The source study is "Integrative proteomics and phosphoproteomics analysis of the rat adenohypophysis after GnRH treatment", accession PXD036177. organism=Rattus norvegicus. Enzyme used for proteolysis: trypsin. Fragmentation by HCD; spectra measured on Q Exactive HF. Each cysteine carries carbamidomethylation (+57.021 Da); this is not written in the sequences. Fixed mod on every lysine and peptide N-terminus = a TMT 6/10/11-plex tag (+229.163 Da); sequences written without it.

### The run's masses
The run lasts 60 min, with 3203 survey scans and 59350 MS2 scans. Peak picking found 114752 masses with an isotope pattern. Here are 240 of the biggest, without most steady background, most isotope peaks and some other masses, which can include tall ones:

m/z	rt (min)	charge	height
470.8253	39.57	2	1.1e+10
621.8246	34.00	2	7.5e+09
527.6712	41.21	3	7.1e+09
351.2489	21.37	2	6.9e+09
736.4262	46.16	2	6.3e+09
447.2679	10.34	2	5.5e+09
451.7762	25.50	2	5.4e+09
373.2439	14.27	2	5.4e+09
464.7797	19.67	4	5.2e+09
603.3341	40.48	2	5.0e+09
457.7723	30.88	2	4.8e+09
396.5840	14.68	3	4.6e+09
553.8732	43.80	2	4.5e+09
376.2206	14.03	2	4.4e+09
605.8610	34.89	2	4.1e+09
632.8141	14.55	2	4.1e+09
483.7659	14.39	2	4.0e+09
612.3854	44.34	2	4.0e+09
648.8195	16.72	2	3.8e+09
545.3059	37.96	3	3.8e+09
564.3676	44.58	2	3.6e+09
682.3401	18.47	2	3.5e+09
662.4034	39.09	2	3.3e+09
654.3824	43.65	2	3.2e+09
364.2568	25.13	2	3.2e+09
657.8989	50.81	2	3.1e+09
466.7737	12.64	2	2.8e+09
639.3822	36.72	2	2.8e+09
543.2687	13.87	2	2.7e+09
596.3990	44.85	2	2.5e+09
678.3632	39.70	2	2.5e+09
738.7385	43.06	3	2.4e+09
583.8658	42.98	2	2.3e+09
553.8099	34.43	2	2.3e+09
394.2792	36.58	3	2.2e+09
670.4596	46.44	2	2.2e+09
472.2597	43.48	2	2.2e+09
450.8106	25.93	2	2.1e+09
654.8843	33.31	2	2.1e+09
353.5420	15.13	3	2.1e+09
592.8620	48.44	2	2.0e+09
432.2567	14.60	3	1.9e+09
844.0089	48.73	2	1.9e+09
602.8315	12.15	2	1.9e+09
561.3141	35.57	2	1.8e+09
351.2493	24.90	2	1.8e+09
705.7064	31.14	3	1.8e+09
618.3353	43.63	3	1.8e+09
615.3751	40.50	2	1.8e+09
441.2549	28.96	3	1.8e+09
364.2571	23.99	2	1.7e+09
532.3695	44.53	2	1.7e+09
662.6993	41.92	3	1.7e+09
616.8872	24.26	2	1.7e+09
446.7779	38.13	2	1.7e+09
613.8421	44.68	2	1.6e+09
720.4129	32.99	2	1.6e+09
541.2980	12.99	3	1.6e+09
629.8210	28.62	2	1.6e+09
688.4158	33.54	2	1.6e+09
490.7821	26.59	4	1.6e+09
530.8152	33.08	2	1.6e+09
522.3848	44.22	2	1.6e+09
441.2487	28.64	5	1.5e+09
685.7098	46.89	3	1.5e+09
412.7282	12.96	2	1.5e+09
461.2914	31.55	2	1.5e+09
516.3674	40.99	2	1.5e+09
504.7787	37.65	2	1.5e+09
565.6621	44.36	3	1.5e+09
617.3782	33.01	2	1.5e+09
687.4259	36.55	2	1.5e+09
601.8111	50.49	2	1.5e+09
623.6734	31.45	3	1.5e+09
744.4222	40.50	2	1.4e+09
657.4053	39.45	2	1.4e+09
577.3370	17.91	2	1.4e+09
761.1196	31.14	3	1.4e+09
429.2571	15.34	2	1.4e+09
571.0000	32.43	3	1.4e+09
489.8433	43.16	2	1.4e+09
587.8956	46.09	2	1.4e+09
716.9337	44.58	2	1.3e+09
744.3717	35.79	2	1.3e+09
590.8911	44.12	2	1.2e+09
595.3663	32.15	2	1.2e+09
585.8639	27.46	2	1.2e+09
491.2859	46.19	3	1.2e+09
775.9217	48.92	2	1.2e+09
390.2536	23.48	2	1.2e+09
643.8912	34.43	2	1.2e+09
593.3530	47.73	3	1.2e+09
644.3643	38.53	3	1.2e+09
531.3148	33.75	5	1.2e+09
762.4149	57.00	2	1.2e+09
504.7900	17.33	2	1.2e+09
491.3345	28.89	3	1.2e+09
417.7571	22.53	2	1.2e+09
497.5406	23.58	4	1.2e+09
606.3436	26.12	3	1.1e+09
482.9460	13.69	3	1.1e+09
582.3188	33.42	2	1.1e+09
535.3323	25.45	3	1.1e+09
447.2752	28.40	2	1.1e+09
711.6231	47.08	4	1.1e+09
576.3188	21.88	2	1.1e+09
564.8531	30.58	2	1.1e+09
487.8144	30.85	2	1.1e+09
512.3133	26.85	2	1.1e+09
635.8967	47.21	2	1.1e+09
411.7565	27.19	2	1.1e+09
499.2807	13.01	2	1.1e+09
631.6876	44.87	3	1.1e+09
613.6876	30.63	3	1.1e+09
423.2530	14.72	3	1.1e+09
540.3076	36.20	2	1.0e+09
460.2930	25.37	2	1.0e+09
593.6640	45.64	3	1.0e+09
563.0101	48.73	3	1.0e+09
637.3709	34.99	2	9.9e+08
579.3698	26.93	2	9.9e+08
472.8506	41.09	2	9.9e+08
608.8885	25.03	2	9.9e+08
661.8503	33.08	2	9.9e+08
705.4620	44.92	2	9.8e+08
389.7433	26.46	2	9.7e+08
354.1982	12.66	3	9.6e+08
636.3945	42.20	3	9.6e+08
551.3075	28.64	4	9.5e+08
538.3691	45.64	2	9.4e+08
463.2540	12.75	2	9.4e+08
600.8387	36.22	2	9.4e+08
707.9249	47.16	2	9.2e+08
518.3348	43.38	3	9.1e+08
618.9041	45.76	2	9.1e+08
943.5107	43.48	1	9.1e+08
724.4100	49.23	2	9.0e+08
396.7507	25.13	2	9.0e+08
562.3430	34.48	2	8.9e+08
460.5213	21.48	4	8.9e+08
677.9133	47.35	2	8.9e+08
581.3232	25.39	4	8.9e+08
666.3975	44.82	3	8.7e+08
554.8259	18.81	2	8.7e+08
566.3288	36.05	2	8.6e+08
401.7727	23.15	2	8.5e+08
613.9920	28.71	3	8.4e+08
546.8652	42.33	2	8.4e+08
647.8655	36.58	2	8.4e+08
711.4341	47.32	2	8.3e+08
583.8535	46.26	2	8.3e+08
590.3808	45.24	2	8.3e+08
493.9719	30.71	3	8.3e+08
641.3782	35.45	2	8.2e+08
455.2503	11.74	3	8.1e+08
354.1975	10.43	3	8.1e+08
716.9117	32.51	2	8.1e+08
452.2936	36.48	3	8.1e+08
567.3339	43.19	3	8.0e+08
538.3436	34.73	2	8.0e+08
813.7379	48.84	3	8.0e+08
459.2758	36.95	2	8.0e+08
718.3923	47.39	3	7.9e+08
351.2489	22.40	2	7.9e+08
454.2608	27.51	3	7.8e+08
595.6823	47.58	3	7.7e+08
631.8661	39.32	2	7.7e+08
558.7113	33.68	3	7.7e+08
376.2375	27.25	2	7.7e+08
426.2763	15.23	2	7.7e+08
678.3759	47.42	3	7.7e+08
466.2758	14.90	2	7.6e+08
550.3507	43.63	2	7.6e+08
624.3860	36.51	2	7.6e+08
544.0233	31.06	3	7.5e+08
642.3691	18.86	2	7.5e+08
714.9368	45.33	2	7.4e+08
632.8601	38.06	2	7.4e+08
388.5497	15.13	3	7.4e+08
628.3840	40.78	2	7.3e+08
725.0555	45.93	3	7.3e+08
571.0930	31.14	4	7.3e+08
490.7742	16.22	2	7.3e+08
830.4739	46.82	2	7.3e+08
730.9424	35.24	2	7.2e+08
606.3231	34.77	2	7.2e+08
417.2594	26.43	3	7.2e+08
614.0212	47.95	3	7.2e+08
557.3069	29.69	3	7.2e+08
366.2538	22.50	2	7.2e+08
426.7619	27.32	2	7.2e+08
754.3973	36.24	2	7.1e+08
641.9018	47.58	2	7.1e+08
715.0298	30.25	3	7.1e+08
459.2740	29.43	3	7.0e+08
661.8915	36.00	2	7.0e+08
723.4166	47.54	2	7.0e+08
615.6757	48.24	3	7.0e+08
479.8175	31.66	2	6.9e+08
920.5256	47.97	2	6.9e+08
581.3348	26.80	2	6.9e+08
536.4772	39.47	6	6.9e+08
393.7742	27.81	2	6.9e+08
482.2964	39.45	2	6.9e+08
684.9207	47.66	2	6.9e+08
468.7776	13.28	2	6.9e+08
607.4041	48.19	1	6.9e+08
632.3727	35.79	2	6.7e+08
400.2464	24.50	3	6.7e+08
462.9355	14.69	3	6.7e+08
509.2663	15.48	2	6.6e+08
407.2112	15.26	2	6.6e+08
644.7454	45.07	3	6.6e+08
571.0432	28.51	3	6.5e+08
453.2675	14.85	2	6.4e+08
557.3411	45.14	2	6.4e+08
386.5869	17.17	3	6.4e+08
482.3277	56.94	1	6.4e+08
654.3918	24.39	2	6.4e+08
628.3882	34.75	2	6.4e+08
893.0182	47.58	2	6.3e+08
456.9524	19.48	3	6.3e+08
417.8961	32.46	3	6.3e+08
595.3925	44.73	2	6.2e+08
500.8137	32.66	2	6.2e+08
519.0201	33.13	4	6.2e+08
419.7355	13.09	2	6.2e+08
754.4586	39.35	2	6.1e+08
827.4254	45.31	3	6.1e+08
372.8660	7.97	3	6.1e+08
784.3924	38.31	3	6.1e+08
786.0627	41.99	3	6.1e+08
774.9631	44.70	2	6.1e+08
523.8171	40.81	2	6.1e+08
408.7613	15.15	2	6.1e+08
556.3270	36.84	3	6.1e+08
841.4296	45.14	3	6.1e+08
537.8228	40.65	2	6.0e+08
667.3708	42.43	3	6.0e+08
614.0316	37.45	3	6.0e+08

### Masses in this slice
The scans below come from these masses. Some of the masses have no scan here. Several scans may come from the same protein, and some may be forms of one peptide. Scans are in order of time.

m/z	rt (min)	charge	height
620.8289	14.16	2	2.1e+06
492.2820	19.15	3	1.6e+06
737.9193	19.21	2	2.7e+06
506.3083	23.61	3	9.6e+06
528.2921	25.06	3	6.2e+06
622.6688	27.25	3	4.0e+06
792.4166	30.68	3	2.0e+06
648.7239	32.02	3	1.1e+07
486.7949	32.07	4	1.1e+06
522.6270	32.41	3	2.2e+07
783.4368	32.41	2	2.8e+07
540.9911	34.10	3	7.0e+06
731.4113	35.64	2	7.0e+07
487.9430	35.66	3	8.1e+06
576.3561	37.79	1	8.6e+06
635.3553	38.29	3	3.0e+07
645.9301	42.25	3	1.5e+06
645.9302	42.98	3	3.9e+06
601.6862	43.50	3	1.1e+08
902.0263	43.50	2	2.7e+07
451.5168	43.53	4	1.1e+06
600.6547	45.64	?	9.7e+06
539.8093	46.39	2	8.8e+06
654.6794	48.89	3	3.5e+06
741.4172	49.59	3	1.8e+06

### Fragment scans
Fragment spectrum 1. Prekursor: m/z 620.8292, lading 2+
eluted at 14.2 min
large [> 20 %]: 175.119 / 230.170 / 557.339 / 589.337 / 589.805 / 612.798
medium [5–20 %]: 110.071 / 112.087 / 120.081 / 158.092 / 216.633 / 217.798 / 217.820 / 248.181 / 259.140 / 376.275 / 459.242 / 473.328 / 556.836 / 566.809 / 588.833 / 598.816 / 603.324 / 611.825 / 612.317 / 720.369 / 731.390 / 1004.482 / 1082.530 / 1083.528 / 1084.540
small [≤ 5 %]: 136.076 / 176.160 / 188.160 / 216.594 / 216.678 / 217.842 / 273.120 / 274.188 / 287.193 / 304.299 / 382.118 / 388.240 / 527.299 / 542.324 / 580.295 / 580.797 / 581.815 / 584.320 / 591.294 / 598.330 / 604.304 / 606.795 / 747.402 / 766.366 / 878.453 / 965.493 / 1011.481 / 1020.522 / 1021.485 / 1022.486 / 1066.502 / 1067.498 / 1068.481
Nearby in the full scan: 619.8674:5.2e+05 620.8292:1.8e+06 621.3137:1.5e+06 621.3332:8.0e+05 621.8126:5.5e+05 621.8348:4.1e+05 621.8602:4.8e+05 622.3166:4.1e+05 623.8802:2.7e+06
Fragment matches:
175.12,y1
287.19,b1
388.24,b2
731.39,b5
878.45,b6
965.49,b7
158.09,y1-NH3
259.14,y2-NH3
611.83,precursor-H2O²⁺
612.32,precursor-NH3²⁺
112.09,R-NH3 immonium
120.08,F immonium
230.17,intact tag
Likeliest peptide: GTTNQFSTR (almost certain, 99%)
From: Endoplasmic reticulum aminopeptidase 1 (Erap1, Q9JJ22)

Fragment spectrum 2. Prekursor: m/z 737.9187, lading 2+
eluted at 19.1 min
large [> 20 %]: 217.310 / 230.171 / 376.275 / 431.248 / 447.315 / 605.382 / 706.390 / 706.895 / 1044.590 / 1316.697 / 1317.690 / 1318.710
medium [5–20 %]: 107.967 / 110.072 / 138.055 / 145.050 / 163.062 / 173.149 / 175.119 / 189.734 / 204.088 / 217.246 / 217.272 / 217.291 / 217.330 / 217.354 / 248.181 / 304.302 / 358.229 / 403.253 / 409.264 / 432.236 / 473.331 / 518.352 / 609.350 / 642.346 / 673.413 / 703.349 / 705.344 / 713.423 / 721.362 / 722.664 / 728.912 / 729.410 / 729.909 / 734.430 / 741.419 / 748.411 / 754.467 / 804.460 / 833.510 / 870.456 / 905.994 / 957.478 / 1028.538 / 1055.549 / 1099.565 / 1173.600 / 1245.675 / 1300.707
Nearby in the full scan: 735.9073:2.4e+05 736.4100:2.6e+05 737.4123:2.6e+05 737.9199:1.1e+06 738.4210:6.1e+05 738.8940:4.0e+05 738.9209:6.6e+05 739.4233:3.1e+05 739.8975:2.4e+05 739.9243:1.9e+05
Fragment matches:
376.28,y1
447.32,y2
518.35,y3
605.38,y4
734.43,y5
833.51,y6
1044.59,y8
431.25,b3
642.35,b5
741.42,b6
870.46,b7
957.48,b8
1028.54,b9
1099.57,b10
403.25,a3
713.42,a6
728.91,precursor-H2O²⁺
729.41,precursor-NH3²⁺
230.17,intact tag
729.91,precursor-NH3²⁺ isotope
Likeliest peptide: GGSPNVESAAK (almost certain, 99%)
From: Guanine nucleotide-binding protein-like 3 (Gnl3, Q811S9)

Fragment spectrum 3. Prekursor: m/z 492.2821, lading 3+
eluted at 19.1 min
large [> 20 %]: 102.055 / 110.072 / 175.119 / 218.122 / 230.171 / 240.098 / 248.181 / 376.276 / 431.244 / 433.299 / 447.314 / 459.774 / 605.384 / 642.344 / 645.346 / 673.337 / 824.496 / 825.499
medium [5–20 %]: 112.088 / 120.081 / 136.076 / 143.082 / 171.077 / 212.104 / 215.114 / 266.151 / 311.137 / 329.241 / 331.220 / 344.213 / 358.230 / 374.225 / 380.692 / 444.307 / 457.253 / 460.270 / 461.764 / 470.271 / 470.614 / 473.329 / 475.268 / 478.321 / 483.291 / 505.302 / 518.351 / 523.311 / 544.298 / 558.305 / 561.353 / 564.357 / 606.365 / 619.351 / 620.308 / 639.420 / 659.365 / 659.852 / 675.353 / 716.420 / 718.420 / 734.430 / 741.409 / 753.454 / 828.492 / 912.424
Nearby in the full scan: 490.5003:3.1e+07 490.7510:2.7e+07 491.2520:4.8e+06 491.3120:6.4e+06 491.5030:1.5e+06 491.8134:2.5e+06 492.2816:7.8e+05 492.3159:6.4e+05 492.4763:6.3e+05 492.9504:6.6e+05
Same neutral mass as scan 2, at another charge and at about the same time. Recurring here: scan 2's b3, b5, b6, y1, y2, y3, y4 and y5.
Fragment matches:
376.28,y1
447.31,y2
518.35,y3
605.38,y4
734.43,y5
344.21,b2
431.24,b3
642.34,b5
741.41,b6
716.42,y5-H2O
102.06,E immonium
230.17,intact tag
Likeliest peptide: GGSPNVESAAK (almost certain, 99%)
From: Guanine nucleotide-binding protein-like 3 (Gnl3, Q811S9)

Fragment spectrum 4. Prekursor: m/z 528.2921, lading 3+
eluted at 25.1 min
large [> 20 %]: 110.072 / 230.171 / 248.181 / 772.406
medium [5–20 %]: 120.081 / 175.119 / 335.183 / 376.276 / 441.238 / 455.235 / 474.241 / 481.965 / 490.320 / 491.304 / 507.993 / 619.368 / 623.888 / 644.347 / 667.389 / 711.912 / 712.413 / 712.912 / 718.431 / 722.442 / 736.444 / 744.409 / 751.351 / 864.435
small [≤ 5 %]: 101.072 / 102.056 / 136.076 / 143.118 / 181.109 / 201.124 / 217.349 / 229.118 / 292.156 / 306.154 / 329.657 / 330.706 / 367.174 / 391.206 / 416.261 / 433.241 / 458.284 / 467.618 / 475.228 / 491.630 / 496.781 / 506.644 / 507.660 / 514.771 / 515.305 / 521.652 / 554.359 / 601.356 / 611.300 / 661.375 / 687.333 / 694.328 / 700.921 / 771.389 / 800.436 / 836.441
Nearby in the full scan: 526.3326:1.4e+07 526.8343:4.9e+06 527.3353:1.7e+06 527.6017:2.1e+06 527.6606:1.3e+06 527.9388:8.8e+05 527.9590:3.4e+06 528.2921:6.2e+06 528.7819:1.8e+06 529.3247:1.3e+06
Fragment matches:
376.28,y1
490.32,y2
619.37,y3
718.43,y4
416.26,y5²⁺
694.33,b4
751.35,b5
864.44,b6
601.36,y3-H2O
800.44,b6-CH4SO
836.44,a6
102.06,E immonium
230.17,intact tag
Likeliest peptide: DM[+15.9949]TTGIVENK selected as M+1 (almost certain, 99%)
From: Guanine nucleotide-binding protein G(z) subunit alpha (Gnaz, P19627)

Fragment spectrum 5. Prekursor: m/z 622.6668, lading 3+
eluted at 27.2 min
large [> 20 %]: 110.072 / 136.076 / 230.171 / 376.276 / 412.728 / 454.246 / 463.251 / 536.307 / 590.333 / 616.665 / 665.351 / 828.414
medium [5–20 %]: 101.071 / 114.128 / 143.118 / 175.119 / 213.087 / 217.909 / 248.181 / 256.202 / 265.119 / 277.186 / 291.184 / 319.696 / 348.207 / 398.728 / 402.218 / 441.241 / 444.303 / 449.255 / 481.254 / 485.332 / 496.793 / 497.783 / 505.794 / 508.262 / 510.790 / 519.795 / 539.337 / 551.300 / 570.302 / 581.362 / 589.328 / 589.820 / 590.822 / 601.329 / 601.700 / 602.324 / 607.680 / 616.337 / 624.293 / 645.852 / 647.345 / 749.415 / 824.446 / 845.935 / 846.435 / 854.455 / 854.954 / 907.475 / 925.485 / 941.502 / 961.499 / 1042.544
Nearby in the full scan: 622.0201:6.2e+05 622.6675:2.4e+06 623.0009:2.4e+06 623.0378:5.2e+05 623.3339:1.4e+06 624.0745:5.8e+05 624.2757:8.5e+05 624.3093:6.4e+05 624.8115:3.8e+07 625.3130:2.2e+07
Fragment matches:
376.28,y1
536.31,y2
665.35,y3
828.41,y4
941.50,y5
1042.54,y6
444.30,b2
581.36,b3
291.18,b3²⁺
319.70,b4²⁺
348.21,b5²⁺
824.45,b6
412.73,b6²⁺
463.25,b7²⁺
519.80,b8²⁺
601.33,b9²⁺
647.35,y3-H2O
454.25,b7-H2O²⁺
510.79,b8-H2O²⁺
616.67,precursor-H2O³⁺
110.07,H immonium
136.08,Y immonium
230.17,intact tag
Likeliest peptide: ITHGGETLYECK (almost certain, 99%)
From: RCG38640, isoform CRA_a (Zfp869, A6KAC2)

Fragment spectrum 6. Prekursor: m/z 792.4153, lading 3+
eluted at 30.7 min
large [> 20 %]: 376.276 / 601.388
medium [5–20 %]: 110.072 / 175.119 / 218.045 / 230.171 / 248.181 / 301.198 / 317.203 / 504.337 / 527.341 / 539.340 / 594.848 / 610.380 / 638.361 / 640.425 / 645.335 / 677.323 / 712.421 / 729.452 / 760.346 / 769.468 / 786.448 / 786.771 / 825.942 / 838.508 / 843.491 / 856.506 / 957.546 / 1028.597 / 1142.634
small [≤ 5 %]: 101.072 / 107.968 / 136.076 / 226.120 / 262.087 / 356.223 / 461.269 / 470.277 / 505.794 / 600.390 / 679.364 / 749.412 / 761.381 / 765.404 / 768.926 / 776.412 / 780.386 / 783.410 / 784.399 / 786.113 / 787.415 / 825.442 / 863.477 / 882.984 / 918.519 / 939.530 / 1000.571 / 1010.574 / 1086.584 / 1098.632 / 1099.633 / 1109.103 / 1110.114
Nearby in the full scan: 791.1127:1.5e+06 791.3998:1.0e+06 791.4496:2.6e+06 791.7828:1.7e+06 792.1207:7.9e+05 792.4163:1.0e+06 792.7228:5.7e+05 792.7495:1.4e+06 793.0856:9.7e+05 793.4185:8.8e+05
Fragment matches:
376.28,y1
504.34,y2
601.39,y3
301.20,y3²⁺
729.45,y4
843.49,y5
1086.58,y7
317.20,b1
527.34,b3
640.43,b4
769.47,b5
856.51,b6
957.55,b7
1028.60,b8
1142.63,b9
712.42,y4-NH3
939.53,b7-H2O
1010.57,b8-H2O
226.12,QP internal
262.09,NM[+15.9949] internal
101.07,Q immonium
230.17,intact tag
Likeliest peptide: SPLIESTANM[+15.9949]ENNQPQK (almost certain, 98%)
From: Protein phosphatase 1 regulatory subunit 12A (Ppp1r12a, Q10728)

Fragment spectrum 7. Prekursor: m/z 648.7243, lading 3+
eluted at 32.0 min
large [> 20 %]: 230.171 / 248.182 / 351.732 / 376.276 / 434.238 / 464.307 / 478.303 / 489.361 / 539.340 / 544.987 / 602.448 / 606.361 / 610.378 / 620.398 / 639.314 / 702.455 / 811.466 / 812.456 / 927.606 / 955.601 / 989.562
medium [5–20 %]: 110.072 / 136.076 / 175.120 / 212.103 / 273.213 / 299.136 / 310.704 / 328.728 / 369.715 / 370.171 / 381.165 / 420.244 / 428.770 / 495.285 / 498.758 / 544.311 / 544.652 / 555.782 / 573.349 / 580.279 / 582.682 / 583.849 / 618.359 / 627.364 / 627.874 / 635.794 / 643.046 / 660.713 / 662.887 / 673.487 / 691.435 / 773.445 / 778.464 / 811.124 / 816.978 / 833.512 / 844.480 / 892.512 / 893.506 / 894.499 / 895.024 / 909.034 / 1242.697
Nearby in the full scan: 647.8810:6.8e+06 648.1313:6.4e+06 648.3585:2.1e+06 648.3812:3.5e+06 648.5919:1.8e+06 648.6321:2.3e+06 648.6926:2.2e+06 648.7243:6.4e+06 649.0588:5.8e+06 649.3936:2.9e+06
Fragment matches:
376.28,y1
620.40,y3
310.70,y3²⁺
691.44,y4
778.46,y5
892.51,y6
989.56,y7
495.29,y7²⁺
1242.70,y10
702.46,b2
351.73,b2²⁺
428.77,b4²⁺
955.60,b5
478.30,b5²⁺
583.85,b7²⁺
627.36,b8²⁺
662.89,b9²⁺
618.36,b8-H2O²⁺
927.61,a5
643.05,precursor-NH3³⁺
212.10,PN internal
299.14,PNS internal
370.17,PNSA internal
230.17,intact tag
Likeliest peptide: KDPGVPNSAPFK (almost certain, 99%)
From: Guanine nucleotide-binding protein-like 3 (Gnl3, Q811S9)

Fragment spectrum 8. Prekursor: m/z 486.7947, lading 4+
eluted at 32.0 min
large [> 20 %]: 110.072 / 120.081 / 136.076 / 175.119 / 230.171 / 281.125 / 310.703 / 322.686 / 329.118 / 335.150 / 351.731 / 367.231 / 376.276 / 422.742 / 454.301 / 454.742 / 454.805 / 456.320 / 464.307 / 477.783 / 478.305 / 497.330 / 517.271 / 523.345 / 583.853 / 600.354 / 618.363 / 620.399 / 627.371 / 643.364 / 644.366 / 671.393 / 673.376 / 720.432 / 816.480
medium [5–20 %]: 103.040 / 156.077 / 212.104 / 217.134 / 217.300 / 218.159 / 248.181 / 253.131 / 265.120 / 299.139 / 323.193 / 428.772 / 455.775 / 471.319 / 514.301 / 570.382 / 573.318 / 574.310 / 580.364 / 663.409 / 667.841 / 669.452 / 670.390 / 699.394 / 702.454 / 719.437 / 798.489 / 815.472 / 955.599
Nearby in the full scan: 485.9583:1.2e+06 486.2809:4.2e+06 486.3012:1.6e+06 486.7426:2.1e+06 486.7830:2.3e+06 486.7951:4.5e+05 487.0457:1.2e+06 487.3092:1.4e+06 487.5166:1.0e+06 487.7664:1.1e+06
Same neutral mass as scan 7, at another charge and at about the same time. Recurring here: scan 7's b4²⁺, b5, b5²⁺, b7²⁺, b8²⁺, y1, y3 and y3²⁺.
Fragment matches:
376.28,y1
523.35,y2
620.40,y3
310.70,y3²⁺
702.45,b2
351.73,b2²⁺
428.77,b4²⁺
955.60,b5
478.31,b5²⁺
583.85,b7²⁺
627.37,b8²⁺
618.36,b8-H2O²⁺
120.08,F immonium
230.17,intact tag
Likeliest peptide: KDPGVPNSAPFK (almost certain, 99%)
From: Guanine nucleotide-binding protein-like 3 (Gnl3, Q811S9)

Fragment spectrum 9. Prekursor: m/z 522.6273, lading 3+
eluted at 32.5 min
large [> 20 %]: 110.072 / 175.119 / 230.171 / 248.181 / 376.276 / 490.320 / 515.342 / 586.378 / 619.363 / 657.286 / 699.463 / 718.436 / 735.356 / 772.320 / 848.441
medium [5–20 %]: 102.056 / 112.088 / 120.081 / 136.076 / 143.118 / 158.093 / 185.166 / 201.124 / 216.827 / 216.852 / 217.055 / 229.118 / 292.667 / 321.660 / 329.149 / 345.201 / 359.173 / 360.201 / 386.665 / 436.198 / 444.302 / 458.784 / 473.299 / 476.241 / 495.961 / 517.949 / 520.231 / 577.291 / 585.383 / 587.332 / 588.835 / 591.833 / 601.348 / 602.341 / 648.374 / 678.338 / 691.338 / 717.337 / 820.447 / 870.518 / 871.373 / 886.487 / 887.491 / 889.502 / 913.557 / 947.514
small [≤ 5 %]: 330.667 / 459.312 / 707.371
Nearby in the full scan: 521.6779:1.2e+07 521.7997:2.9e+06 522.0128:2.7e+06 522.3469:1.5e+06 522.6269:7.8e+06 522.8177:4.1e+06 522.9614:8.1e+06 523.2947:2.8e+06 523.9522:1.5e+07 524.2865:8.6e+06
Fragment matches:
376.28,y1
490.32,y2
619.36,y3
718.44,y4
345.20,b1
476.24,b2
577.29,b3
678.34,b4
735.36,b5
848.44,b6
947.51,b7
473.30,y2-NH3
601.35,y3-H2O
602.34,y3-NH3
870.52,y6-H2O
717.34,b5-H2O
820.45,a6
201.12,VE-CO internal
229.12,VE internal
102.06,E immonium
230.17,intact tag
Likeliest peptide: DMTTGIVENK (almost certain, 99%)
From: Guanine nucleotide-binding protein G(z) subunit alpha (Gnaz, P19627)

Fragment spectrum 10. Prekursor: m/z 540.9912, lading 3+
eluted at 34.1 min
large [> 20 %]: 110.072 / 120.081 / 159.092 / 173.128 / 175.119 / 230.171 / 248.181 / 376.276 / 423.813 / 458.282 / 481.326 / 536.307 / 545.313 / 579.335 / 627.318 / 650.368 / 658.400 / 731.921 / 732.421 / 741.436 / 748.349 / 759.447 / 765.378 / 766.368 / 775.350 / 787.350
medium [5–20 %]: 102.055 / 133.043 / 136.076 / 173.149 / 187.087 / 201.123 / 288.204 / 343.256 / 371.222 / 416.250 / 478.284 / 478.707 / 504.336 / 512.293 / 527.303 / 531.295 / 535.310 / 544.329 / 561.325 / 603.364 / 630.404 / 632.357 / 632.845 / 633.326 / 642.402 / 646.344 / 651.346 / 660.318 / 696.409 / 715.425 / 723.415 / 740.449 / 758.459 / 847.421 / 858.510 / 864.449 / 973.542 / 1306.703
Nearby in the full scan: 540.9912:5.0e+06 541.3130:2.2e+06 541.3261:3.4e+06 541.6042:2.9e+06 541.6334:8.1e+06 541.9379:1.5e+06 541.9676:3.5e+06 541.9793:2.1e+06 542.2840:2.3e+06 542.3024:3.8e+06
Fragment matches:
376.28,y1
423.81,y3²⁺
481.33,y4²⁺
603.36,y6²⁺
416.25,b1
660.32,b3
775.35,b4
535.31,precursor-NH3³⁺
102.06,E immonium
159.09,W immonium
230.17,intact tag
Likeliest peptide: WEDDLKK (highly likely, 90%)
From: Protein phosphatase 1 regulatory subunit 12A (Ppp1r12a, Q10728)

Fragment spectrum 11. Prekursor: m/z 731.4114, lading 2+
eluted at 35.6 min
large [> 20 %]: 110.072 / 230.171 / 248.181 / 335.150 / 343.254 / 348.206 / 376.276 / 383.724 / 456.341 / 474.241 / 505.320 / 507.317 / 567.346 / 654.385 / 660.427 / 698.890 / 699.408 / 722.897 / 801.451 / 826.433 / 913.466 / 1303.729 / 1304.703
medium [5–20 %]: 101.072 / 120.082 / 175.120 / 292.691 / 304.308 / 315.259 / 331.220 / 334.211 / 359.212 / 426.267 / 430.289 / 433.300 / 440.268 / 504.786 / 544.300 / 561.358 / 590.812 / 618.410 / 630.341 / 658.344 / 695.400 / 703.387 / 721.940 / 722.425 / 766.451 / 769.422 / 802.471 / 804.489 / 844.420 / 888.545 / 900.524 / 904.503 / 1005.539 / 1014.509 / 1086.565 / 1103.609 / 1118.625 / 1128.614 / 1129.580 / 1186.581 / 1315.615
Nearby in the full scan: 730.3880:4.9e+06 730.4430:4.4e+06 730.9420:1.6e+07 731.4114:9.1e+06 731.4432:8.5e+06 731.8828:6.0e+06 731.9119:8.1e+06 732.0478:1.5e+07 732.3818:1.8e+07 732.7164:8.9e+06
Fragment matches:
376.28,y1
505.32,y2
618.41,y3
804.49,y4
1103.61,y7
359.21,b1
544.30,b3
658.34,b4
844.42,b5
900.52,y5-H2O
1086.57,y7-NH3
331.22,a1
630.34,a4
722.90,precursor-NH3²⁺
101.07,Q immonium
230.17,intact tag
Likeliest peptide: EGQNWLEK (almost certain, 99%)
From: Signal peptidase complex catalytic subunit SEC11C (Sec11c, Q9WTR7)
Looks chimeric with: LITEDVQGK/2 at m/z 730.94, with y2 433.30, b2 456.34, y3 561.36, y4 660.43, y6 904.50, y8 1118.63

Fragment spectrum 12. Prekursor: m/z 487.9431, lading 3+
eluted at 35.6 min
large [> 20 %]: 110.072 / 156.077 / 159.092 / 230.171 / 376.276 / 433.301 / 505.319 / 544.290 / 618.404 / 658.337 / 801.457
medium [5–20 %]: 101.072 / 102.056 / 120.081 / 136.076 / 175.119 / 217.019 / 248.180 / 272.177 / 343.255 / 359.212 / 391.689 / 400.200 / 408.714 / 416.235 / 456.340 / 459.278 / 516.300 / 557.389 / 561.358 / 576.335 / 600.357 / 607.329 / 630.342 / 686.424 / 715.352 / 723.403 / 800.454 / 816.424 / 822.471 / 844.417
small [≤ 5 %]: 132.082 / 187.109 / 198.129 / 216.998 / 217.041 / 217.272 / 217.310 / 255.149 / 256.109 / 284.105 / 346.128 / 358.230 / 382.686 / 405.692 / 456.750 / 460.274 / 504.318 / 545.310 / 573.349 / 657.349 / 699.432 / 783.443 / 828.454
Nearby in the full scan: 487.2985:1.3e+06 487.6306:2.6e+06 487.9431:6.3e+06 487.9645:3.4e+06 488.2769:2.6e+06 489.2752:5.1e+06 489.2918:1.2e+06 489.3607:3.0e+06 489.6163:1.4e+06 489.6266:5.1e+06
The same neutral mass as scan 11, at another charge and at about the same time. The peaks in common include that scan's b1, b3, b4, b5, y1, y2 and y3.
Fragment matches:
376.28,y1
505.32,y2
618.40,y3
359.21,b1
416.24,b2
544.29,b3
658.34,b4
844.42,b5
516.30,a3
630.34,a4
816.42,a5
101.07,Q immonium
102.06,E immonium
159.09,W immonium
230.17,intact tag
Likeliest peptide: EGQNWLEK (almost certain, 99%)
From: Signal peptidase complex catalytic subunit SEC11C (Sec11c, Q9WTR7)

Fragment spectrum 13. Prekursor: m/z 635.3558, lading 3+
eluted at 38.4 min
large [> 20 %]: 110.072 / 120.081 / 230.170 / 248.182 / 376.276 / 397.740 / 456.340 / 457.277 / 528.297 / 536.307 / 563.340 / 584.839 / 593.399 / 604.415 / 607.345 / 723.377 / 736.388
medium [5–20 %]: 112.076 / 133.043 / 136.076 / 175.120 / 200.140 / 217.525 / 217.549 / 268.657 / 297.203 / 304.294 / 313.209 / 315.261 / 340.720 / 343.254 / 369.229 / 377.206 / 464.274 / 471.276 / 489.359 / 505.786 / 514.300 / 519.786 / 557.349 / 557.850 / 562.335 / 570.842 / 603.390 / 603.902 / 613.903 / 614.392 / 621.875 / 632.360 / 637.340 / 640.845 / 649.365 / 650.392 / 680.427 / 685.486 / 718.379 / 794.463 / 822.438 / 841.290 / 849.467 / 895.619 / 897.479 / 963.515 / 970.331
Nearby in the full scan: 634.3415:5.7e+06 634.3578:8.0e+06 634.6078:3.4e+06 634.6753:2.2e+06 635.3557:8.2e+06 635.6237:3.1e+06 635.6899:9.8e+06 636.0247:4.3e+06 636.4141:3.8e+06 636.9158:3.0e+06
Fragment matches:
376.28,y1
536.31,y2
268.66,y2²⁺
607.35,y3
736.39,y4
849.47,y5
963.52,y6
343.25,b1
456.34,b2
593.40,b3
297.20,b3²⁺
680.43,b4
340.72,b4²⁺
369.23,b5²⁺
397.74,b6²⁺
471.28,b7²⁺
528.30,b8²⁺
584.84,b9²⁺
649.37,b10²⁺
718.38,y4-H2O
519.79,b8-NH3²⁺
640.85,b10-NH3²⁺
315.26,a1
110.07,H immonium
120.08,F immonium
133.04,C(cam) immonium
230.17,intact tag
Likeliest peptide: IIHSGGFNLEACK (almost certain, 99%)
From: Guanine nucleotide-binding protein G(z) subunit alpha (Gnaz, P19627)

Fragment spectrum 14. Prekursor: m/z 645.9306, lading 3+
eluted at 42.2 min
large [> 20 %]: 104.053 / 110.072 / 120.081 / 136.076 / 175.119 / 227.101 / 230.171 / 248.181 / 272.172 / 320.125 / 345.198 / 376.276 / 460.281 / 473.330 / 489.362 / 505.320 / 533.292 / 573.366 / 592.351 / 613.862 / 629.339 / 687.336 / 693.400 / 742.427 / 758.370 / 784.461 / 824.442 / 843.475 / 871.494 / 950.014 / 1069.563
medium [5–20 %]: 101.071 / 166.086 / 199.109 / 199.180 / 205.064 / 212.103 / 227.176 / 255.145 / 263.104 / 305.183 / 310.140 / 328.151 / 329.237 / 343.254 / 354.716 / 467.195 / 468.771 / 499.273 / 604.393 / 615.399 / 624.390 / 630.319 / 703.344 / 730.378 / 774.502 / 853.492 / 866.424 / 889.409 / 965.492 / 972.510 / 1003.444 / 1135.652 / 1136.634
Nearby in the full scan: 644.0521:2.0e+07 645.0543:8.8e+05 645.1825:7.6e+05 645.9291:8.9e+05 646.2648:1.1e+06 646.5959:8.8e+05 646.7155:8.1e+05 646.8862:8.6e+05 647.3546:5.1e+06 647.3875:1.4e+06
Fragment matches:
166.09,y1
345.20,b1
499.27,b3
630.32,b4
687.34,b5
758.37,b6
889.41,b7
1003.44,b9
730.38,a6
104.05,M immonium
120.08,F immonium
230.17,intact tag
Likeliest peptide: DPGMGAMGGM[+15.9949]GGGM[+15.9949]GGGMF (less likely, 30%); DPGMGAMGGM[+15.9949]GGGMGGGM[+15.9949]F (less likely, 30%); DPGMGAMGGMGGGM[+15.9949]GGGM[+15.9949]F (less likely, 25%)
The fragments leave the site open.
From: 60 kDa heat shock protein, mitochondrial (Hspd1, P63039)

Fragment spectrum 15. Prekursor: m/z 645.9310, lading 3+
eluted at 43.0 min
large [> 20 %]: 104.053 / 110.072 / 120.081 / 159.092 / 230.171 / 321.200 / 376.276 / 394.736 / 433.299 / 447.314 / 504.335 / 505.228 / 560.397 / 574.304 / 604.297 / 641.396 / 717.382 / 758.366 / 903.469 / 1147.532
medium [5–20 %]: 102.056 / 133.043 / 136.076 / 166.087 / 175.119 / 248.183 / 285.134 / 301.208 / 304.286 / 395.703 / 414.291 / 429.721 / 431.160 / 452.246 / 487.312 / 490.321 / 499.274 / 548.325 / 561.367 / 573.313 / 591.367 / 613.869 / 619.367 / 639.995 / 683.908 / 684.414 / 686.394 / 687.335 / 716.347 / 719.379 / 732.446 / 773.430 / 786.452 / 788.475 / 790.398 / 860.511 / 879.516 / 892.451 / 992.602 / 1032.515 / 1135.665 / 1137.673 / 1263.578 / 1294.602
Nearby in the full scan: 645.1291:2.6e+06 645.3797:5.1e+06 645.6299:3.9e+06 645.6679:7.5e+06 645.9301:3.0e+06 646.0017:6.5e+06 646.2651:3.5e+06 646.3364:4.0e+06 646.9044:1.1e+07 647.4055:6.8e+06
Fragment matches:
166.09,y1
499.27,b3
687.34,b5
758.37,b6
104.05,M immonium
120.08,F immonium
230.17,intact tag
Likeliest peptide: DPGMGAM[+15.9949]GGM[+15.9949]GGGMGGGMF (less likely, 15%); DPGMGAM[+15.9949]GGMGGGMGGGM[+15.9949]F (less likely, 15%); DPGMGAM[+15.9949]GGMGGGM[+15.9949]GGGMF (less likely, 15%)
The fragments leave the site open.
From: 60 kDa heat shock protein, mitochondrial (Hspd1, P63039), if the peptide is right
Looks chimeric with: AIFLADGK/2 at m/z 646.90, with y1 376.28, b2 414.29, y2 433.30, y3 548.33, y5 732.45, b6 860.51, y6 879.52, y7 992.60

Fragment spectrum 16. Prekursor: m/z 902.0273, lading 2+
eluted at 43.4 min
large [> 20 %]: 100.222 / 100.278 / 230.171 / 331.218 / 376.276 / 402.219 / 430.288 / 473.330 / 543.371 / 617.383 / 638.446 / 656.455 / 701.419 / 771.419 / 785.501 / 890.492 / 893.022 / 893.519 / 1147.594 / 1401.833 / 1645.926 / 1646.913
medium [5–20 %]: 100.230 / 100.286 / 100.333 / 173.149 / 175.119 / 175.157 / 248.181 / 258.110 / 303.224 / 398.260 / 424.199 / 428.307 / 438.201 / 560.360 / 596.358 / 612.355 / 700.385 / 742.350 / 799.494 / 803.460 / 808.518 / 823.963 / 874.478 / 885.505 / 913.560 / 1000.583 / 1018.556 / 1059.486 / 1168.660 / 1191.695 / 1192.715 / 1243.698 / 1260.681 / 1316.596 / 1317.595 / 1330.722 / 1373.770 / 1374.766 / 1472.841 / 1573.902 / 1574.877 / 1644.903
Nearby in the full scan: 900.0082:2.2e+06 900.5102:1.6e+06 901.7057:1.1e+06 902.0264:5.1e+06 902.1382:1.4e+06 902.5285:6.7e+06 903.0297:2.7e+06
Fragment matches:
376.28,y1
473.33,y2
560.36,y3
617.38,y4
803.46,y5
890.49,y6
1018.56,y7
1147.59,y8
1260.68,y9
1373.77,y10
1472.84,y11
331.22,b1
430.29,b2
543.37,b3
656.46,b4
785.50,b5
913.56,b6
1000.58,b7
1243.70,b9
1330.72,b10
638.45,b4-H2O
1168.66,b8-H2O
303.22,a1
893.02,precursor-H2O²⁺
893.52,precursor-NH3²⁺
258.11,EQ internal
230.17,intact tag
1374.77,y10 isotope
Likeliest peptide: TVIIEQSWGSPK (almost certain, 99%)
From: 60 kDa heat shock protein, mitochondrial (Hspd1, P63039)

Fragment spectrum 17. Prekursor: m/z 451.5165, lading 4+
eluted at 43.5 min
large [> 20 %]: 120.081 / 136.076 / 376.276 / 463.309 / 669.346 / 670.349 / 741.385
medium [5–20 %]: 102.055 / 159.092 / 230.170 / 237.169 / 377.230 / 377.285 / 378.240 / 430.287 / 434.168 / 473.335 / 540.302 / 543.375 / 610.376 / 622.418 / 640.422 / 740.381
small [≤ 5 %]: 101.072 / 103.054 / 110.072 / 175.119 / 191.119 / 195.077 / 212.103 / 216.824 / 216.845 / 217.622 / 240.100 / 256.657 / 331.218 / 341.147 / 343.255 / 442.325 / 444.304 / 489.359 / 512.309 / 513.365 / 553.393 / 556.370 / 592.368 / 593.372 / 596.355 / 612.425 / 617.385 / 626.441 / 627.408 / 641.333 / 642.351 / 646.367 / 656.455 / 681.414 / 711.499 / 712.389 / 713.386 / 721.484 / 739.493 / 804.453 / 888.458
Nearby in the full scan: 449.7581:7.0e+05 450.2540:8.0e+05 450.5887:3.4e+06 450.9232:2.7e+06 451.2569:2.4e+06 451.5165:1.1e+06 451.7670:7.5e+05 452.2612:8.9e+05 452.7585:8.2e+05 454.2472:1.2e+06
The same neutral mass as scan 16, at another charge and at about the same time. The peaks in common include that scan's b1, b2, b3, b4, y1, y2 and y4.
Fragment matches:
376.28,y1
473.34,y2
237.17,y2²⁺
617.39,y4
331.22,b1
430.29,b2
543.38,b3
656.46,b4
101.07,Q immonium
102.06,E immonium
159.09,W immonium
230.17,intact tag
Likeliest peptide: TVIIEQSWGSPK (almost certain, 99%)
From: 60 kDa heat shock protein, mitochondrial (Hspd1, P63039)
Looks chimeric with: FYEAFSK/3 at m/z 450.59, with y2 463.31, b2 540.30, y3 610.38, b3 669.35, y4 681.41, b4 740.38

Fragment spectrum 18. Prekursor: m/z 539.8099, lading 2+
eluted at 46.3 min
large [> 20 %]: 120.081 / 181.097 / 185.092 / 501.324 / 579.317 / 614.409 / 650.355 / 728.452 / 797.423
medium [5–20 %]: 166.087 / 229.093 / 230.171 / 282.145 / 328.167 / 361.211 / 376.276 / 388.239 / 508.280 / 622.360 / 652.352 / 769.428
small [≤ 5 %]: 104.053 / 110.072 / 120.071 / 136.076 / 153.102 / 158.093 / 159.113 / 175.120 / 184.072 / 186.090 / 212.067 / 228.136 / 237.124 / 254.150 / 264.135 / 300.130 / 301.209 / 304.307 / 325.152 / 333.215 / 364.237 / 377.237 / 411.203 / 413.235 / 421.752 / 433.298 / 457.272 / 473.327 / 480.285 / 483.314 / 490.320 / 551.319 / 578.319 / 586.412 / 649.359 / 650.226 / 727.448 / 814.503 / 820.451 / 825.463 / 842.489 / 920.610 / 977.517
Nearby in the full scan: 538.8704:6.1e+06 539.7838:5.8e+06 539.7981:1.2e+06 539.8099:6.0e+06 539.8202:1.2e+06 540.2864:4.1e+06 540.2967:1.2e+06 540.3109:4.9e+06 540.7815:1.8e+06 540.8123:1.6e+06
Fragment matches:
166.09,y1
237.12,y2
301.21,b1
388.24,b2
501.32,b3
614.41,b4
728.45,b5
842.49,b6
483.31,b3-H2O
825.46,b6-NH3
473.33,a3
586.41,a4
814.50,a6
300.13,NNA internal
120.08,F immonium
230.17,intact tag
Likeliest peptide: ASLINNAF (almost certain, 99%)
From: Endoplasmic reticulum aminopeptidase 1 (Erap1, Q9JJ22)

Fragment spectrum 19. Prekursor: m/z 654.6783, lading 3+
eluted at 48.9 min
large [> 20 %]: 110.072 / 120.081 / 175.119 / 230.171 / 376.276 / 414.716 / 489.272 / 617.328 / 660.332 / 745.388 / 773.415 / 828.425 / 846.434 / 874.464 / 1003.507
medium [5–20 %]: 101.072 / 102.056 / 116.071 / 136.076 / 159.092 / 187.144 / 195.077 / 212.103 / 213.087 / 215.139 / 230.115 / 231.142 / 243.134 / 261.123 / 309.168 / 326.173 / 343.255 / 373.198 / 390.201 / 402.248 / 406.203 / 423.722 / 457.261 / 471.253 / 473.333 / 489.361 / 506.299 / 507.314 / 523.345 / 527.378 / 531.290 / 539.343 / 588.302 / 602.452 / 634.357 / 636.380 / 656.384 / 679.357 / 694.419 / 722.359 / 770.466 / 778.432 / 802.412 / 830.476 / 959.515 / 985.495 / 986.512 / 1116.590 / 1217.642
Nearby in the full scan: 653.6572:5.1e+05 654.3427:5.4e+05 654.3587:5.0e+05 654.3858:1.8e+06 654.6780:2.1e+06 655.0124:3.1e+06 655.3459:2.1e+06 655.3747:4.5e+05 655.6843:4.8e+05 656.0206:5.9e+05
Fragment matches:
175.12,y1
402.25,y3
531.29,y4
660.33,y5
773.42,y6
874.46,y7
1003.51,y8
1116.59,y9
1217.64,y10
390.20,b1
489.27,b2
617.33,b3
745.39,b4
846.43,b5
959.52,b6
985.50,y8-H2O
471.25,b2-H2O
828.43,b5-H2O
187.14,TI-CO internal
212.10,QT-H2O internal
215.14,TI internal
230.12,QT internal
243.13,IE internal
101.07,Q immonium
102.06,E immonium
230.17,intact tag
Likeliest peptide: CVQQTIETIEENIR (almost certain, 99%)
From: Endoplasmic reticulum aminopeptidase 1 (Erap1, Q9JJ22)

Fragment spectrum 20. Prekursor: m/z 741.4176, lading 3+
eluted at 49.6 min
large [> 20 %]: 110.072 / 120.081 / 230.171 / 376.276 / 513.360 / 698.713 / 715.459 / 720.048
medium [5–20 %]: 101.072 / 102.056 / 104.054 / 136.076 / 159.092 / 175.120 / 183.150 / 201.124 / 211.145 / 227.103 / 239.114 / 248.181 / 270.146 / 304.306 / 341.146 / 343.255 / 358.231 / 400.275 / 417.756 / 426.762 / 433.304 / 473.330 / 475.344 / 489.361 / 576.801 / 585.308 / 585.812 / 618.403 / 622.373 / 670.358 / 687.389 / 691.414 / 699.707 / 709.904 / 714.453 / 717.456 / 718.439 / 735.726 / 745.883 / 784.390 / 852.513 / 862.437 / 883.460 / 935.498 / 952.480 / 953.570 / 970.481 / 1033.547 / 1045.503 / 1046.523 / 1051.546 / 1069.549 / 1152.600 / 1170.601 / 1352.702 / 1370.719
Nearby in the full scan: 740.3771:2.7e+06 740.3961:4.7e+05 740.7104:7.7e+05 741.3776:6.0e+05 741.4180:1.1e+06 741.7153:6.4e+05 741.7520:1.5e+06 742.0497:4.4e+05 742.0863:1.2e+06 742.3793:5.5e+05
Fragment matches:
376.28,y1
489.36,y2
618.40,y3
715.46,y4
358.23,y4²⁺
852.51,y5
426.76,y5²⁺
953.57,y6
784.39,b4
883.46,b5
970.48,b6
1069.55,b7
1170.60,b8
1370.72,b10
417.76,y5-H2O²⁺
952.48,b6-H2O
1051.55,b7-H2O
1152.60,b8-H2O
1352.70,b10-H2O
201.12,VT internal
227.10,PE internal
239.11,TH internal
102.06,E immonium
104.05,M immonium
110.07,H immonium
120.08,F immonium
230.17,intact tag
Likeliest peptide: FMEFVSVTVTHPELK (almost certain, 99%)
From: Endoplasmic reticulum aminopeptidase 1 (Erap1, Q9JJ22)

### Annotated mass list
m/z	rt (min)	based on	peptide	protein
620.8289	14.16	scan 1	GTTNQFSTR	Erap1
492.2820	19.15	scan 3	GGSPNVESAAK	Gnl3
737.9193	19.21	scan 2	GGSPNVESAAK	Gnl3
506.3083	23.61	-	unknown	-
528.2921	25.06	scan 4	DM[+15.9949]TTGIVENK selected as M+1	Gnaz
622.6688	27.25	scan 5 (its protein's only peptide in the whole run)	ITHGGETLYECK	Zfp869 (rests on one peptide)
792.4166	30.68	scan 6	SPLIESTANM[+15.9949]ENNQPQK	Ppp1r12a
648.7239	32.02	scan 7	KDPGVPNSAPFK	Gnl3
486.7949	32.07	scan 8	KDPGVPNSAPFK	Gnl3
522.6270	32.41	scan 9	DMTTGIVENK	Gnaz
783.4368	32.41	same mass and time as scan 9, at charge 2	DMTTGIVENK	Gnaz
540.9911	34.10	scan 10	WEDDLKK	Ppp1r12a
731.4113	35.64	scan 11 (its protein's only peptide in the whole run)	EGQNWLEK	Sec11c (rests on one peptide)
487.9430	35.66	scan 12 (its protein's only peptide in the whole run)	EGQNWLEK	Sec11c (rests on one peptide)
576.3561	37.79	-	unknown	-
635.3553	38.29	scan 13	IIHSGGFNLEACK	Gnaz
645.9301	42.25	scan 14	DPGMGAMGGM[+15.9949]GGGM[+15.9949]GGGMF (site uncertain)	Hspd1
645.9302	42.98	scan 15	DPGMGAM[+15.9949]GGM[+15.9949]GGGMGGGMF (only a guess)	Hspd1, if the peptide is right
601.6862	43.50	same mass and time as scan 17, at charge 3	TVIIEQSWGSPK	Hspd1
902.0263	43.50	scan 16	TVIIEQSWGSPK	Hspd1
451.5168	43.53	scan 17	TVIIEQSWGSPK	Hspd1
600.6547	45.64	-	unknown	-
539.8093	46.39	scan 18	ASLINNAF	Erap1
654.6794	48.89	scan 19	CVQQTIETIEENIR	Erap1
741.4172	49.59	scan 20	FMEFVSVTVTHPELK	Erap1

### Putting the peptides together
- Scans 1, 18, 19 and 20: 4 peptides of Endoplasmic reticulum aminopeptidase 1 (Erap1, Q9JJ22). These scans cover residues 370-384, 626-633, 866-874 and 896-909 of its 930 residues.
- Scans 2, 3, 7 and 8: 2 peptides of Guanine nucleotide-binding protein-like 3 (Gnl3, Q811S9). These scans cover residues 46-57 and 373-383 of its 538 residues.
- Scans 4, 9 and 13: 2 peptides of Guanine nucleotide-binding protein G(z) subunit alpha (Gnaz, P19627). These scans cover residues 55-67 and 180-189 of its 355 residues.
- Scans 6 and 10: 2 peptides of Protein phosphatase 1 regulatory subunit 12A (Ppp1r12a, Q10728). These scans cover residues 299-315 and 533-539 of its 1032 residues.
- Scans 14, 16 and 17: 2 peptides of 60 kDa heat shock protein, mitochondrial (Hspd1, P63039). These scans cover residues 61-72 and 555-573 of its 573 residues. Scan 15 may belong here too.